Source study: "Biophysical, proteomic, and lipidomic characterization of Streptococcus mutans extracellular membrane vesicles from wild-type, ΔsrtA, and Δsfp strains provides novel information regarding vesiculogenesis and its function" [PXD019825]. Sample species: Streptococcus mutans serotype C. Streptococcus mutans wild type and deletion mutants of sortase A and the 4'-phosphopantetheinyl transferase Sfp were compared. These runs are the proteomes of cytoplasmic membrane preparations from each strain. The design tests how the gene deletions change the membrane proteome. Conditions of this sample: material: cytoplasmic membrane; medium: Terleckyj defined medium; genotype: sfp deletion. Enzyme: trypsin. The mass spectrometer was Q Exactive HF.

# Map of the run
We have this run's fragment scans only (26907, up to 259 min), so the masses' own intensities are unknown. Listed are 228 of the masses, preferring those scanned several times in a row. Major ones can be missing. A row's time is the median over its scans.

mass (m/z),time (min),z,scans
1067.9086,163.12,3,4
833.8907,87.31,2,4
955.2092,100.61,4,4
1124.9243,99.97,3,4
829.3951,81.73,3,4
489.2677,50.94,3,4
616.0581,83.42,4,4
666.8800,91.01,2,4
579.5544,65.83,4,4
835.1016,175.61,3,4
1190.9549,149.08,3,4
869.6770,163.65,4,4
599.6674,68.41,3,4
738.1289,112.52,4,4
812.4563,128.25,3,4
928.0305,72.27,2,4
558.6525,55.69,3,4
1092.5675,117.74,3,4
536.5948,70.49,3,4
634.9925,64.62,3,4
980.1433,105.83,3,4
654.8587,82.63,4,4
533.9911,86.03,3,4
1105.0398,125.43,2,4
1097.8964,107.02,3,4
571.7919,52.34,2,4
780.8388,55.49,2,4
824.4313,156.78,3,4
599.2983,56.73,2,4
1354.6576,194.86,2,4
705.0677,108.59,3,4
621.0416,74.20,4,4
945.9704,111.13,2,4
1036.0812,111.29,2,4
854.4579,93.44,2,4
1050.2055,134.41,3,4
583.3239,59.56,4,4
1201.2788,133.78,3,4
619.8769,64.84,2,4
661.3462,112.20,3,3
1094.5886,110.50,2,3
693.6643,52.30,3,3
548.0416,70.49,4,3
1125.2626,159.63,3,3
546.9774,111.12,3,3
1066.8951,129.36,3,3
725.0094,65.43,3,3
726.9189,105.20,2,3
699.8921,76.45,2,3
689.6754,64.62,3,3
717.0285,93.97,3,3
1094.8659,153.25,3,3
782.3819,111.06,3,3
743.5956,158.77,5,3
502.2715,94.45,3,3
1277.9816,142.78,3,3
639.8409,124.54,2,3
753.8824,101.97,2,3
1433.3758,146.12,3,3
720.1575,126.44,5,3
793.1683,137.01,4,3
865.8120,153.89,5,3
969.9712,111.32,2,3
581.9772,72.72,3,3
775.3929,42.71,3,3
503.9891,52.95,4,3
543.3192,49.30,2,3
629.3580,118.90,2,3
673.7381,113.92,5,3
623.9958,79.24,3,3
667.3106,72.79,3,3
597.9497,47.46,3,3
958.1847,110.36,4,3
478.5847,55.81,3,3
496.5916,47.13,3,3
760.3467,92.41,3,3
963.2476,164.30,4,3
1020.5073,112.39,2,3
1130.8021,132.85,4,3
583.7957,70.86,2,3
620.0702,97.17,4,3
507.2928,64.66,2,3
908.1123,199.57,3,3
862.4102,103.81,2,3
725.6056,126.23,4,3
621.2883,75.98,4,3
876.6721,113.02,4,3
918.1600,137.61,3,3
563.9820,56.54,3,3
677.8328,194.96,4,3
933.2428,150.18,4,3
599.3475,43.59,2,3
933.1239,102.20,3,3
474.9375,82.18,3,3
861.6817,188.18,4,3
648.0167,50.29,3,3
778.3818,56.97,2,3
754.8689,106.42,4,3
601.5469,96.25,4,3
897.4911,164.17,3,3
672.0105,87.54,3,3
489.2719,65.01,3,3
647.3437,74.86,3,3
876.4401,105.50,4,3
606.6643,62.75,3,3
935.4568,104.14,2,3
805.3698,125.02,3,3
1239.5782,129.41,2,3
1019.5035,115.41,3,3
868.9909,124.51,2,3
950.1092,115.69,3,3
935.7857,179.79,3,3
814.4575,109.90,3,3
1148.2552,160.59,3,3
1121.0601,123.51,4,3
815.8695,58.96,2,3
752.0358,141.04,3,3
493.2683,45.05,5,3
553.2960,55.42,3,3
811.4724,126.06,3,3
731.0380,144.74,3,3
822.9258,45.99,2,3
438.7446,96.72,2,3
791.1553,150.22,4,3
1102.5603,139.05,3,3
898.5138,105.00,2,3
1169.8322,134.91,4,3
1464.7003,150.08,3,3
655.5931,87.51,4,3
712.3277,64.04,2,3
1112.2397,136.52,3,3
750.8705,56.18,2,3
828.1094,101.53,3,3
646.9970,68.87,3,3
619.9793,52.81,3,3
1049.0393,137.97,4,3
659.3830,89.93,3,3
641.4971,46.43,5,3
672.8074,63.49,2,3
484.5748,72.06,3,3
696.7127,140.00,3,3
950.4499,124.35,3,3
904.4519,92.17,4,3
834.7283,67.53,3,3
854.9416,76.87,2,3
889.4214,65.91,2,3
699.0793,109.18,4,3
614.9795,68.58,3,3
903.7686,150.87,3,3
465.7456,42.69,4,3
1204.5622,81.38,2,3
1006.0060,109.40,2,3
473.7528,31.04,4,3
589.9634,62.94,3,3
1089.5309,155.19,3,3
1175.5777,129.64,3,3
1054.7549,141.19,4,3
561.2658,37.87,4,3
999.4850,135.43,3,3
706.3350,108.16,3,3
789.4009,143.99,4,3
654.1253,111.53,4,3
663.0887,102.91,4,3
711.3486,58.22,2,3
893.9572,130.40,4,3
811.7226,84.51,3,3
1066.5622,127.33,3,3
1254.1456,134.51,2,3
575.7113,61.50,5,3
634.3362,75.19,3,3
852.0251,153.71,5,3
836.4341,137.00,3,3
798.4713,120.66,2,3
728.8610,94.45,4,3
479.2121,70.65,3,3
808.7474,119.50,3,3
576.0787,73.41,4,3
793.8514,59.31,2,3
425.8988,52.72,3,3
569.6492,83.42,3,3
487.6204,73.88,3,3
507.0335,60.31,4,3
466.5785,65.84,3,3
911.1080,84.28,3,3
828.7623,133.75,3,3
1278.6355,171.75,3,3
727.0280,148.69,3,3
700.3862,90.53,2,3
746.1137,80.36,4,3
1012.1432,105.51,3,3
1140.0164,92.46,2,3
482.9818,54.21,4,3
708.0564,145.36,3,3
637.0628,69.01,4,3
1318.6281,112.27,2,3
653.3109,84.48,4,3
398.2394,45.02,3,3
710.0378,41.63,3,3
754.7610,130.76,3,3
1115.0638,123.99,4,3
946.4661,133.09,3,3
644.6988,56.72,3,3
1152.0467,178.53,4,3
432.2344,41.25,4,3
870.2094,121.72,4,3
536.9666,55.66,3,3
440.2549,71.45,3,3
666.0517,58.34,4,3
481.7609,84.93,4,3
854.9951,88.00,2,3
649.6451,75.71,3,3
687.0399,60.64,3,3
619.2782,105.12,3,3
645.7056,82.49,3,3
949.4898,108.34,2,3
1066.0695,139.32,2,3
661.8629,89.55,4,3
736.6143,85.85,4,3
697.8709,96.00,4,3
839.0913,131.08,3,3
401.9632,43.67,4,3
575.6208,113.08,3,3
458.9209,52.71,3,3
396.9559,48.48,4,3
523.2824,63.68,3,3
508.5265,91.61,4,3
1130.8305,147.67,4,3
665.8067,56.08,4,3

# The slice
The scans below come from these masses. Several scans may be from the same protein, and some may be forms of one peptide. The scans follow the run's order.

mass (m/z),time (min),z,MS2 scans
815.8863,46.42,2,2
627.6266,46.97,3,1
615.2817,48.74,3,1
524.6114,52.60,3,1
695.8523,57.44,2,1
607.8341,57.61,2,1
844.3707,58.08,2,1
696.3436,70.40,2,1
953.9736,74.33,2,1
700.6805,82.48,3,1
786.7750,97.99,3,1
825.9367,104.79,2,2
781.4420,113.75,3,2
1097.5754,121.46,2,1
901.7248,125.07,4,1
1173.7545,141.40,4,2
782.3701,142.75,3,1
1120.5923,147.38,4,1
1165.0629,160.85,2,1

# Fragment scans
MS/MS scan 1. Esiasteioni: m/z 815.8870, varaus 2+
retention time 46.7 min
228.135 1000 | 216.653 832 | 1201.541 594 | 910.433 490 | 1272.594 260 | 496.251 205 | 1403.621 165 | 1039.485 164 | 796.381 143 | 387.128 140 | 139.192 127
Peak annotations:
228.135 → b2
496.251 → y4
796.381 → y7
910.433 → y8
1201.541 → y10
1272.594 → y11
1403.621 → y12
Likeliest peptide: LNMAYQNSNVTYGR - probable

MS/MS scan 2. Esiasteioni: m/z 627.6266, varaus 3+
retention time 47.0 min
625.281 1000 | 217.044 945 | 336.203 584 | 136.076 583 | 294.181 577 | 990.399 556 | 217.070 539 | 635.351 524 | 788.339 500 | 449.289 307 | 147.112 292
Peak annotations:
136.076 → imm Y
147.112 → y1
294.181 → y2
336.203 → b3
449.289 → b4
625.281 → y5
635.351 → b6
788.339 → y6
990.399 → y8
Likeliest peptide: VVHLADQQSDYSEDFK - secure

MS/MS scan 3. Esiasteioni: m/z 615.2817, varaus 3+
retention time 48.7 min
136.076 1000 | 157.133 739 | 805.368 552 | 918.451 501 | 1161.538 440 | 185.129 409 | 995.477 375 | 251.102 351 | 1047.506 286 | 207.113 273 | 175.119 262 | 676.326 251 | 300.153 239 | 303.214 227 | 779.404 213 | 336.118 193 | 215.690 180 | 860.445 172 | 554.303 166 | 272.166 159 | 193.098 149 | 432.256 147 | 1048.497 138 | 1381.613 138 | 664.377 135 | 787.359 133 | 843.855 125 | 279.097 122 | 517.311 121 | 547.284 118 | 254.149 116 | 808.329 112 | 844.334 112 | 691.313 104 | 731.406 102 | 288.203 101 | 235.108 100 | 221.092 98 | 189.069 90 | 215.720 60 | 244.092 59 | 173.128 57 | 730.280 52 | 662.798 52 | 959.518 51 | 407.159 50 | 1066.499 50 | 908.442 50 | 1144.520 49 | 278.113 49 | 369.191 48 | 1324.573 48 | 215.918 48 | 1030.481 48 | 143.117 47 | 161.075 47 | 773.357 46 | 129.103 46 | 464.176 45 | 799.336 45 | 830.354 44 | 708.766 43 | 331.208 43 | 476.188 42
Peak annotations:
136.076 → imm Y
157.133 → a2
175.119 → y1
185.129 → b2
193.098 → int(YG-CO)
221.092 → int(YG)
244.092 → int(NE)
251.102 → int(DY-CO)
278.113 → int(YN)
279.097 → int(DY)
300.153 → b3
303.214 → y2
336.118 → int(DYG)
407.159 → int(YNE)
432.256 → y3
464.176 → int(GYNE)
547.284 → y4
662.798 → y10++
676.326 → y5
691.313 → y11++
787.359 → y6-H2O
805.368 → y6
830.354 → y13++
918.451 → y7
1144.520 → y9-NH3
1161.538 → y9
1381.613 → y11
Likeliest peptide: LADYGYNELEEDEKR - secure
Looks chimeric with: YASEDFSVGVR, charge 2, m/z 615.29; its peaks: b2 235.108, y3 331.208, y5 517.311, y6 664.377, y7 779.404, y8 908.442, y9 995.477

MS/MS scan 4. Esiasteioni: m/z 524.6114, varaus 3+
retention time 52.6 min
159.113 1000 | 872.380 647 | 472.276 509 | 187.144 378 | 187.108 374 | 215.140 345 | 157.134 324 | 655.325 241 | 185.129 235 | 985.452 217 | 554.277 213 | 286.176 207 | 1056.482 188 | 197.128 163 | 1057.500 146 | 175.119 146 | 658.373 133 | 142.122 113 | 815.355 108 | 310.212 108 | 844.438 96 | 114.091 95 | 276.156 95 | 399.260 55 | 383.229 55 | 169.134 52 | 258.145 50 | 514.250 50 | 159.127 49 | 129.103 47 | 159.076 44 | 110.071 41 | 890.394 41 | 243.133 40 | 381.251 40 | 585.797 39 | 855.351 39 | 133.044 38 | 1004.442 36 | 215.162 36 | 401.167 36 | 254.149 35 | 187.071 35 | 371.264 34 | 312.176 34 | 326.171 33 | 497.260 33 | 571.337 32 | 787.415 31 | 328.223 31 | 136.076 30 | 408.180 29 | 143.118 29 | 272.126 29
Peak annotations:
129.103 → y1-H2O
215.140 → a2
243.133 → b2
258.145 → y2-H2O
272.126 → int(EAA)
276.156 → y2
286.176 → y5++
326.171 → int(PVE)
383.229 → int(SVPV)
401.167 → int(EEAA)
472.276 → y4
514.250 → b5
571.337 → y5
658.373 → y6
787.415 → y7
844.438 → y8
Likeliest peptide: IEEAALTGESVPVEK - secure

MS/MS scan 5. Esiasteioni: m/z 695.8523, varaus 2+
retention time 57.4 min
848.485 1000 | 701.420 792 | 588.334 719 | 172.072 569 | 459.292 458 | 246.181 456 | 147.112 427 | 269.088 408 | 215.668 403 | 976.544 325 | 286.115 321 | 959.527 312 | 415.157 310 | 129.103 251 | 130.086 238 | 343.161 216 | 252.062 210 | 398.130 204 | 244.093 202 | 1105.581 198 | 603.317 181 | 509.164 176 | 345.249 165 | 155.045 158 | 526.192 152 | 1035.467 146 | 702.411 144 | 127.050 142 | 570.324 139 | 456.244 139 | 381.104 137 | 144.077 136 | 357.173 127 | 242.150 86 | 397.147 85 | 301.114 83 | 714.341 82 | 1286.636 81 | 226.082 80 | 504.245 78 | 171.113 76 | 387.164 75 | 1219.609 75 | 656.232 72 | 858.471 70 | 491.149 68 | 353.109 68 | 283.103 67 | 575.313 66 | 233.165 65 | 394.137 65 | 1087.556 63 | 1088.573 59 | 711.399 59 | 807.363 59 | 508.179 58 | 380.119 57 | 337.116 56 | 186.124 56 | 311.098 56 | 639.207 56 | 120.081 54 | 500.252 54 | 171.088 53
Peak annotations:
120.081 → imm F
129.103 → y1-H2O
130.086 → y1-NH3
144.077 → a2
147.112 → y1
155.045 → b2-NH3
172.072 → b2
226.082 → int(NE-H2O)
244.093 → int(NE)
246.181 → y2
269.088 → b3-NH3
283.103 → int(GNE-H2O)
286.115 → b3
301.114 → int(GNE)
343.161 → int(ENV)
345.249 → y3
357.173 → int(IEN)
387.164 → a4
397.147 → b4-H2O
398.130 → b4-NH3
415.157 → b4
456.244 → int(IENV)
459.292 → y4
504.245 → int(FIEN)
526.192 → b5-NH3
570.324 → y5-H2O
588.334 → y5
701.420 → y6
848.485 → y7
976.544 → y8
1105.581 → y9
Likeliest peptide: NGNEQFIENVVK - secure

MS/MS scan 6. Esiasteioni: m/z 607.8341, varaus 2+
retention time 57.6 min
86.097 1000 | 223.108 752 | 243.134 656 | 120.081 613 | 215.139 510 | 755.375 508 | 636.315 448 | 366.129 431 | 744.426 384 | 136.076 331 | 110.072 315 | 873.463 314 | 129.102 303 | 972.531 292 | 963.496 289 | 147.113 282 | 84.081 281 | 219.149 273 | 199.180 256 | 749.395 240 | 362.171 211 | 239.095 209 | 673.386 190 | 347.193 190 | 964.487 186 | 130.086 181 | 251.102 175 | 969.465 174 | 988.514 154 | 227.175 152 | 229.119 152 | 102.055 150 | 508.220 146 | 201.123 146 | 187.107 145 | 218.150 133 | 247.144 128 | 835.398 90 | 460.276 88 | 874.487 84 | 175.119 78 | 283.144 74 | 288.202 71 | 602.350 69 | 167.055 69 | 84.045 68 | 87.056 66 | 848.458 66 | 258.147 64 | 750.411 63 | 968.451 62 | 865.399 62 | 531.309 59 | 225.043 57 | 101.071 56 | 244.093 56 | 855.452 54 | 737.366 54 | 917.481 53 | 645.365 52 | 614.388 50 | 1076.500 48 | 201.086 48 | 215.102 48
Peak annotations:
84.045 → imm E-H2O
84.081 → imm K-NH3
86.097 → imm L/I
102.055 → imm E
129.102 → y1-H2O
130.086 → y1-NH3
147.113 → y1
215.139 → a2
243.134 → b2
258.147 → y2-H2O
347.193 → y3
460.276 → y4
531.309 → y5
602.350 → y6
673.386 → y7
744.426 → y8
855.452 → y9-H2O
873.463 → y9
972.531 → y10
Likeliest peptide: LEVEAAAALAEK - secure
Looks chimeric with: FVDVPGYGYAK, charge 2, m/z 608.31; its peaks: y2 218.150, b2 247.144, b3 362.171, y7 755.375, b8 835.398, y9 969.465

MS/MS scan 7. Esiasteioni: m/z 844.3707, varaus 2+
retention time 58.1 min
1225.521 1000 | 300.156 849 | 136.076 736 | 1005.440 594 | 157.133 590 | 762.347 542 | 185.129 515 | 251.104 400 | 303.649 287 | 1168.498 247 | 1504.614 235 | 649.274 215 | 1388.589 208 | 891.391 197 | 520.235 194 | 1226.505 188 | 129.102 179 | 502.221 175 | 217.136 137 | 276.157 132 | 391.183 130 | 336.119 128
Compared with scan 3, this peptide measures about 156.10 Da lighter. Recurring here: scan 3's b2 and b3. Moved by the same mass: scan 3's y3 to 276.157 (y2 here), y4 to 391.183 (y3 here), y6 to 649.274 (y5 here), y7 to 762.347 (y6 here), y9 to 1005.440 (y8 here).
Peak annotations:
129.102 → y1-H2O
136.076 → imm Y
157.133 → a2
185.129 → b2
276.157 → y2
300.156 → b3
336.119 → int(DYG)
391.183 → y3
502.221 → b5-H2O
520.235 → b5
649.274 → y5
762.347 → y6
891.391 → y7
1005.440 → y8
1168.498 → b10
1225.521 → y10
1388.589 → y11
Likeliest peptide: LADYGYNELEEDEK - secure

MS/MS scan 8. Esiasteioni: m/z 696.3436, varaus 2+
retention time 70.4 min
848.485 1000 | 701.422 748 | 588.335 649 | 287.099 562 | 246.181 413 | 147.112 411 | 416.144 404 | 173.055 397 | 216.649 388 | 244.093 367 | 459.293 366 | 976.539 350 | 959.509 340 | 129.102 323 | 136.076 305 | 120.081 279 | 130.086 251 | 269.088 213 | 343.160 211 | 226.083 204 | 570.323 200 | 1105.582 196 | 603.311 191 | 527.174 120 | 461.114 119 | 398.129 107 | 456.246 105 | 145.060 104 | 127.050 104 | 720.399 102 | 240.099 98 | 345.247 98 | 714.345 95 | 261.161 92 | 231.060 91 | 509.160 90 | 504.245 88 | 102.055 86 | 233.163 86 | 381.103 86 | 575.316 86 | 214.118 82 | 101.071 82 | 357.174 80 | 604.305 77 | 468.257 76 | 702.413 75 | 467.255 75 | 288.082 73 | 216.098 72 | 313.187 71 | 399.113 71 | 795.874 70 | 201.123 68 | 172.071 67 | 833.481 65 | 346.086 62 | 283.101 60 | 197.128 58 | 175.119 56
Against scan 5, this peptide measures about 0.98 Da heavier. The peaks in common include scan 5's y2, y3, y4, y5, y6, y7, y8 and y9. Shifted by that mass: that scan's b2 to 173.055, b3 to 287.099, b4 to 416.144.
Peak annotations:
101.071 → imm Q
102.055 → imm E
120.081 → imm F
129.102 → y1-H2O
130.086 → y1-NH3
145.060 → a2
147.112 → y1
172.071 → int(GN)
173.055 → b2
214.118 → int(NV)
216.098 → int(NE-CO)
226.083 → int(NE-H2O)
233.163 → int(FI-CO)
244.093 → int(NE)
246.181 → y2
261.161 → int(FI)
269.088 → b3-H2O
287.099 → b3
313.187 → int(NVV)
343.160 → int(ENV)
345.247 → y3
357.174 → int(IEN)
398.129 → b4-H2O
399.113 → b4-NH3
416.144 → b4
456.246 → int(IENV)
459.293 → y4
504.245 → int(FIEN)
527.174 → b5-NH3
570.323 → y5-H2O
588.335 → y5
701.422 → y6
848.485 → y7
959.509 → y8-NH3
976.539 → y8
1105.582 → y9
Likeliest peptide: N(+0.98)GNEQFIENVVK - probable

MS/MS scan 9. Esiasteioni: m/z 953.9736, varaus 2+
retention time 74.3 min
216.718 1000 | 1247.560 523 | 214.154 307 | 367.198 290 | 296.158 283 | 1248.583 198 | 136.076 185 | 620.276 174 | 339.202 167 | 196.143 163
Peak annotations:
136.076 → imm Y
214.154 → a2
296.158 → b3-NH3
367.198 → b4-NH3
620.276 → y5
1247.560 → y11
Likeliest peptide: QIAAYLAEQADLTDQEK - uncertain

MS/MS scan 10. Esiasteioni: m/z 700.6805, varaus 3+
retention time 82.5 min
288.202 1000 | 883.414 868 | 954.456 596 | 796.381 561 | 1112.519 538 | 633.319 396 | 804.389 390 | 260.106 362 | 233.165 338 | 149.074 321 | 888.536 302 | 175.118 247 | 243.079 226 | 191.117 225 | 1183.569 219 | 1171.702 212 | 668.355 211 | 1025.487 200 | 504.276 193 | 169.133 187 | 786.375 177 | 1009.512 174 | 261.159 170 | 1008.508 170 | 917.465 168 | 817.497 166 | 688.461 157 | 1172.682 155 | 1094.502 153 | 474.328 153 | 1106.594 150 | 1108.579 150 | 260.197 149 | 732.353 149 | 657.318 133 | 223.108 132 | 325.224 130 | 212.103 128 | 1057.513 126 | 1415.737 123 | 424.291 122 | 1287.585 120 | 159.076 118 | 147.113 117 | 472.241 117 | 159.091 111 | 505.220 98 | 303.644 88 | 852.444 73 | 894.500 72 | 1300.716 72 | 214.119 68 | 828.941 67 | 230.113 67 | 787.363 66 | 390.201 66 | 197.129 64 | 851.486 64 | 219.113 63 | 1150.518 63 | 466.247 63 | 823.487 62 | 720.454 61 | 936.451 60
Peak annotations:
159.076 → int(AS)
175.118 → y1
212.103 → int(TQ-H2O)
230.113 → int(TQ)
233.165 → a2
261.159 → b2
288.202 → y2
472.241 → int(ETQI)
504.276 → y4
633.319 → y5
786.375 → b7-H2O
787.363 → b7-NH3
796.381 → y6
804.389 → b7
883.414 → y7
917.465 → b8
954.456 → y8
1025.487 → y9
1094.502 → y10-H2O
1112.519 → y10
Likeliest peptide: FLGQETQIASAASYETDLR - secure
Looks chimeric with: MQPVKVDEPSVAETITILK, charge 3, m/z 700.05; its peaks: y1 147.113, b2 260.106, y2 260.197, y4 474.328, y6 688.461, y7 817.497, y8 888.536

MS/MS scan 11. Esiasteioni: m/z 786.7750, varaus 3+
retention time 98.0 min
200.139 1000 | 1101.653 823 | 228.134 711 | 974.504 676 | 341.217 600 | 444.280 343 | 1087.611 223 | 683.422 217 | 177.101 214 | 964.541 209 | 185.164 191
Peak annotations:
200.139 → a2
228.134 → b2
341.217 → b3
444.280 → y4
964.541 → b9-NH3
1101.653 → y10
Likeliest peptide: NLLVELGLEEM(+15.99)PAYVVKPSIK - uncertain

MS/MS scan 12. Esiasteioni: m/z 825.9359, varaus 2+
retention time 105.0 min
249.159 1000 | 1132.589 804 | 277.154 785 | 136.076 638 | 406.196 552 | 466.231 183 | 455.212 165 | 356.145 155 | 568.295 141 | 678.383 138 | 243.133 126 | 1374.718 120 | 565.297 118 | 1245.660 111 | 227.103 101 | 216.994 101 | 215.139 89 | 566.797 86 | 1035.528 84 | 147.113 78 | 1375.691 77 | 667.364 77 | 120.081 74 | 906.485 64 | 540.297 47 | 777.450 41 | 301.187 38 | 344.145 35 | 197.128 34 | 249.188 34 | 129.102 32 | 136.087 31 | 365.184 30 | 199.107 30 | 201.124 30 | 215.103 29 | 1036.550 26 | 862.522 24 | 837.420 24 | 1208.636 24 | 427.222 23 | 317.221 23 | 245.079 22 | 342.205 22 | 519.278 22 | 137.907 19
Peak annotations:
129.102 → y1-H2O
136.076 → imm Y
147.113 → y1
199.107 → int(PE-CO)
201.124 → int(VT)
215.139 → int(LE-CO)
227.103 → int(PE)
243.133 → int(LE)
249.159 → a2
277.154 → b2
356.145 → int(PEE)
365.184 → y3
406.196 → b3
455.212 → int(PEEV)
466.231 → y4
519.278 → b4
565.297 → y5
566.797 → y10++
568.295 → int(PEEVL)
667.364 → int(PEEVLV)
678.383 → y6
777.450 → y7
906.485 → y8
1035.528 → y9
1132.589 → y10
1245.660 → y11
1374.718 → y12
Likeliest peptide: YLELPEEVLVTSMK - secure

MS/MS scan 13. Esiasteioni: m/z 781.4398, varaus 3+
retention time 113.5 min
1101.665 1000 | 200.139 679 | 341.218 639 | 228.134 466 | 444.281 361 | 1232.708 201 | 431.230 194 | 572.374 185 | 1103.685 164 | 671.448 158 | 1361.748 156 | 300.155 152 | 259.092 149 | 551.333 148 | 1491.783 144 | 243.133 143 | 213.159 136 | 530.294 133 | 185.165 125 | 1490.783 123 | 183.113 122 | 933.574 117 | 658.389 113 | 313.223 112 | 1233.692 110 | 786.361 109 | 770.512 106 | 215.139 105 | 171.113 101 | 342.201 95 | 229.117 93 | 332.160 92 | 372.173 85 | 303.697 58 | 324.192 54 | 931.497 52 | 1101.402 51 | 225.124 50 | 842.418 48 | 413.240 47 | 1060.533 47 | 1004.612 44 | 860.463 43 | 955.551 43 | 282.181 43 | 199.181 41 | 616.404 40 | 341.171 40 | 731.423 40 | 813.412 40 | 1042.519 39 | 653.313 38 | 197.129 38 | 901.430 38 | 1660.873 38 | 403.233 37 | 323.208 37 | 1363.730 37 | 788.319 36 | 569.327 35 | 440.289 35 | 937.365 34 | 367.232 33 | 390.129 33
Peak annotations:
171.113 → int(LG)
185.165 → int(LV-CO)
200.139 → a2
213.159 → int(LV)
215.139 → int(EL-CO)
225.124 → int(EL-H2O)
228.134 → b2
229.117 → int(VE)
243.133 → int(EL)
259.092 → int(EE)
300.155 → int(ELG)
313.223 → a3
323.208 → b3-H2O
324.192 → b3-NH3
332.160 → int(PAY)
341.218 → b3
342.201 → int(LVE)
390.129 → int(EEM)
413.240 → int(ELGL)
431.230 → int(PAYV)
440.289 → b4
444.281 → y4
530.294 → int(PAYVV)
551.333 → y10++
569.327 → b5
572.374 → y5
658.389 → int(PAYVVK)
671.448 → y6
770.512 → y7
933.574 → y8
1004.612 → y9
1101.665 → y10
1232.708 → y11
1361.748 → y12
1490.783 → y13
1491.783 → y13 isotope
Likeliest peptide: NLLVELGLEEMPAYVVKPSIK - secure

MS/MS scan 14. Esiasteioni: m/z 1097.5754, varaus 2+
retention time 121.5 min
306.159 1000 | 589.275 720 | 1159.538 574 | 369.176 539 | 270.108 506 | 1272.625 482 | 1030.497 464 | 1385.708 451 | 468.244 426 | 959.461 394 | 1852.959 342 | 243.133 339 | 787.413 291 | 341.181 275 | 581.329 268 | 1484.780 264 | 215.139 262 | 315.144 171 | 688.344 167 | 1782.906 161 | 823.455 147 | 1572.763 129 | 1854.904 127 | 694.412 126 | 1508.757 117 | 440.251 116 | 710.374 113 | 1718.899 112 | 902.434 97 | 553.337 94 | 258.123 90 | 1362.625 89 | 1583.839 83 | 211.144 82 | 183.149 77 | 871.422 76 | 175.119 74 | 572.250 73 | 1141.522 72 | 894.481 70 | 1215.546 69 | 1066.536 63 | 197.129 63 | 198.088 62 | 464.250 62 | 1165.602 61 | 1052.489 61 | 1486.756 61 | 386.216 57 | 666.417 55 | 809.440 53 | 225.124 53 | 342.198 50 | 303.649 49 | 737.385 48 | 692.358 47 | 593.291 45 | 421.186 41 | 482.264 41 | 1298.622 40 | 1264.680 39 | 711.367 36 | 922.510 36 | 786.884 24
Peak annotations:
175.119 → y1
197.129 → int(VP)
215.139 → a2
225.124 → b2-H2O
243.133 → b2
270.108 → int(PGD)
306.159 → y2
342.198 → b3
369.176 → int(VPGD)
421.186 → y3
468.244 → int(PGDVV)
572.250 → y5-NH3
581.329 → int(PGDVVL)
589.275 → y5
593.291 → b6-H2O
688.344 → y6
692.358 → b7-H2O
710.374 → b7
787.413 → y7
809.440 → b8
902.434 → y8
959.461 → y9
1030.497 → y10
1141.522 → y11-H2O
1159.538 → y11
1272.625 → y12
1385.708 → y13
1484.780 → y14
1583.839 → y15
1852.959 → y18
Likeliest peptide: ELVPGDVVLLEAGDVVPADMR - secure

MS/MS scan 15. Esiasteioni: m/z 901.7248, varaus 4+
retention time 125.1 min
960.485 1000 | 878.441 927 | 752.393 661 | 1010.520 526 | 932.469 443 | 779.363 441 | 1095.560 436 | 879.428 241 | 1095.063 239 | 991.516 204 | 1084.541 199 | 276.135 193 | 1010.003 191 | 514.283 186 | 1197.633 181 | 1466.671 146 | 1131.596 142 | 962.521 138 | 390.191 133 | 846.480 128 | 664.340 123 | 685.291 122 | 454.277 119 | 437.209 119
Peak annotations:
437.209 → int(EAVH)
454.277 → y4
514.283 → b5
752.393 → y14++
960.485 → y18++
1010.003 → y19++
1084.541 → b10
1095.063 → y21++
1095.560 → y21++ isotope
1197.633 → b11
Likeliest peptide: LETAVVENDLIFAGLVGMIDPERPEAAEAVHVAK - uncertain

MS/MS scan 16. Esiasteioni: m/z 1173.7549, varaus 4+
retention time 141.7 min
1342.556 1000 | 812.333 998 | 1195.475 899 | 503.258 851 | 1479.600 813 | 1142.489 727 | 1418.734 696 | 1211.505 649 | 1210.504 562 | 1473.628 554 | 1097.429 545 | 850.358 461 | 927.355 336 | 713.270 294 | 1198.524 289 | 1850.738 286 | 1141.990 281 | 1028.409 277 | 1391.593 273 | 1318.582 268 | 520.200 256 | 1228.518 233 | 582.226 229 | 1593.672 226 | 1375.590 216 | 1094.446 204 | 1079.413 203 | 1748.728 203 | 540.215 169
Peak annotations:
503.258 → y4
520.200 → int(FENE)
582.226 → b5
713.270 → b6
812.333 → b7
850.358 → y7
927.355 → b8
1028.409 → b9
1094.446 → y9
1097.429 → b10-H2O
1141.990 → y19++
1142.489 → y19++ isotope
1195.475 → y10
1198.524 → y20++
1210.504 → b11-H2O
1211.505 → b11-NH3
1228.518 → b11
1318.582 → y22-NH3++
1342.556 → y11
1375.590 → b12
1391.593 → y23++
1479.600 → y12
Likeliest peptide: SNHNEMVDTSIFENEYEQELFDAVEELHFTEDMTDNVDR - probable

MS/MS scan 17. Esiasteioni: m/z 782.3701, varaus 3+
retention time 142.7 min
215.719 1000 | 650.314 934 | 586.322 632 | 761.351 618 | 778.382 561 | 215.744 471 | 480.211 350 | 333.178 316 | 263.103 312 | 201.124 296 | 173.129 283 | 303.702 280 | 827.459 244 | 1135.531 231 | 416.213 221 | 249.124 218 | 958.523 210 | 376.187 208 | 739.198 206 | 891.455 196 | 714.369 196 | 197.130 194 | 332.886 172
Peak annotations:
263.103 → b2
333.178 → y3
376.187 → b3
416.213 → y4-CH4SO
480.211 → y4
586.322 → y6-CH4SO
650.314 → y6
761.351 → y7-NH3
778.382 → b7
827.459 → y8-CH4SO
891.455 → y8
1135.531 → y10
Likeliest peptide: FDLLTGMVGEFDELQGIM(+15.99)GEK - probable

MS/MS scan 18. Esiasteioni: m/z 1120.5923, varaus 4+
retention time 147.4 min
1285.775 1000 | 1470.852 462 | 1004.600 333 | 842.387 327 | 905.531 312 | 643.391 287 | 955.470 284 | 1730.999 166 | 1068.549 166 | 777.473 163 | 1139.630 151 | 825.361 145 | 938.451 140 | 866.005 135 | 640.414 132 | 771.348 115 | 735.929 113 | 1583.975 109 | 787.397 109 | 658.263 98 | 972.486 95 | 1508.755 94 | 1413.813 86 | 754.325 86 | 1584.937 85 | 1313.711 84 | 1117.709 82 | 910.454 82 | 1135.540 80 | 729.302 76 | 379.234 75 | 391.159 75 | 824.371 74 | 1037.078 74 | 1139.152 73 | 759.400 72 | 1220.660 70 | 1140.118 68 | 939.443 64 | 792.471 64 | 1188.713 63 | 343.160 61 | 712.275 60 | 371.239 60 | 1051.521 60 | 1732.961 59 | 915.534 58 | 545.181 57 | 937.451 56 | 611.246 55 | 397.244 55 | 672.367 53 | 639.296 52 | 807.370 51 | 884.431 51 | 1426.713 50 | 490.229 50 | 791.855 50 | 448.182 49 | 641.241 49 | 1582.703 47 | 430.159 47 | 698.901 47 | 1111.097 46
Peak annotations: none made
Likeliest peptide: not identified

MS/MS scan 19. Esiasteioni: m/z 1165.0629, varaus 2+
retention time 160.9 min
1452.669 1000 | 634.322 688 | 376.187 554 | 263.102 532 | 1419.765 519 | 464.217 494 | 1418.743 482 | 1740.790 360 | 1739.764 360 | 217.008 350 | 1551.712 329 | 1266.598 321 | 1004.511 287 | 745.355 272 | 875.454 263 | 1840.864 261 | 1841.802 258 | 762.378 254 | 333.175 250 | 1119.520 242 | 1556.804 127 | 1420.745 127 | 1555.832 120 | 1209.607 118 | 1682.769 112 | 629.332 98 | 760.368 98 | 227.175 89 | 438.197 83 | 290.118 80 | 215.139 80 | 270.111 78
Compared with scan 17, this peptide measures about 15.98 Da lighter. Shared peaks include that scan's b2, b3 and y3. Shifted by that mass: scan 17's y6 to 634.322.
Peak annotations:
215.139 → int(LT)
227.175 → int(LL)
263.102 → b2
290.118 → int(TGM)
333.175 → y3
376.187 → b3
464.217 → y4
629.332 → b6-H2O
634.322 → y6
745.355 → y7-NH3
760.368 → b7-H2O
762.378 → y7
875.454 → y8
1004.511 → y9
1119.520 → y10
1266.598 → y11
1452.669 → y13
1551.712 → y14
1682.769 → y15
1739.764 → y16
1840.864 → y17
Likeliest peptide: FDLLTGMVGEFDELQGIMGEK - secure

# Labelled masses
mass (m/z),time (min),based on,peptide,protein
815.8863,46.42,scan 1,LNMAYQNSNVTYGR,P-type Ca(2+) transporter (Q8DV01)
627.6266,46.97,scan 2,VVHLADQQSDYSEDFK,glyS
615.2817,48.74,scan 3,LADYGYNELEEDEKR,P-type Ca(2+) transporter (Q8DV01)
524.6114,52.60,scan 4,IEEAALTGESVPVEK,P-type Ca(2+) transporter (Q8DV01)
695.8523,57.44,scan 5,NGNEQFIENVVK,glyS
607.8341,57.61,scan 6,LEVEAAAALAEK,glyS
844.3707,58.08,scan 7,LADYGYNELEEDEK,P-type Ca(2+) transporter (Q8DV01)
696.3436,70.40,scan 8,N(+0.98)GNEQFIENVVK,glyS
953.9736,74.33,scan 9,QIAAYLAEQADLTDQEK (uncertain),"glyS, if the peptide is right"
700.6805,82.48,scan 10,FLGQETQIASAASYETDLR,glyS
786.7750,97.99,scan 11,NLLVELGLEEM(+15.99)PAYVVKPSIK (uncertain),"glyS, if the peptide is right"
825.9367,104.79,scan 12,YLELPEEVLVTSMK,glyS
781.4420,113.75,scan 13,NLLVELGLEEMPAYVVKPSIK,glyS
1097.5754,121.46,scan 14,ELVPGDVVLLEAGDVVPADMR,P-type Ca(2+) transporter (Q8DV01)
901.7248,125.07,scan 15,LETAVVENDLIFAGLVGMIDPERPEAAEAVHVAK (uncertain),"P-type Ca(2+) transporter (Q8DV01), if the peptide is right"
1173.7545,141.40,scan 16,SNHNEMVDTSIFENEYEQELFDAVEELHFTEDMTDNVDR,glyS
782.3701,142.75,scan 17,FDLLTGMVGEFDELQGIM(+15.99)GEK,glyS
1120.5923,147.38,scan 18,unknown,-
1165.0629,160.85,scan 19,FDLLTGMVGEFDELQGIMGEK,glyS

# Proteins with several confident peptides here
- Scans 1, 3, 4, 7 and 14: 5 peptides of P-type Ca(2+) transporter (SMU_723, Q8DV01). These scans cover residues 38-52, 140-160, 169-183 and 199-212 of its 893 residues. Scan 15 may belong here too.
- Scans 2, 5, 6, 8, 10, 12, 13, 16, 17 and 19: 8 peptides of Glycine--tRNA ligase beta subunit (glyS, Q8CWY5). These scans cover residues 4-24, 57-72, 189-207, 265-278, 302-313, 394-414, 556-567 and 590-628 of its 679 residues. Scans 9 and 11 may belong here too.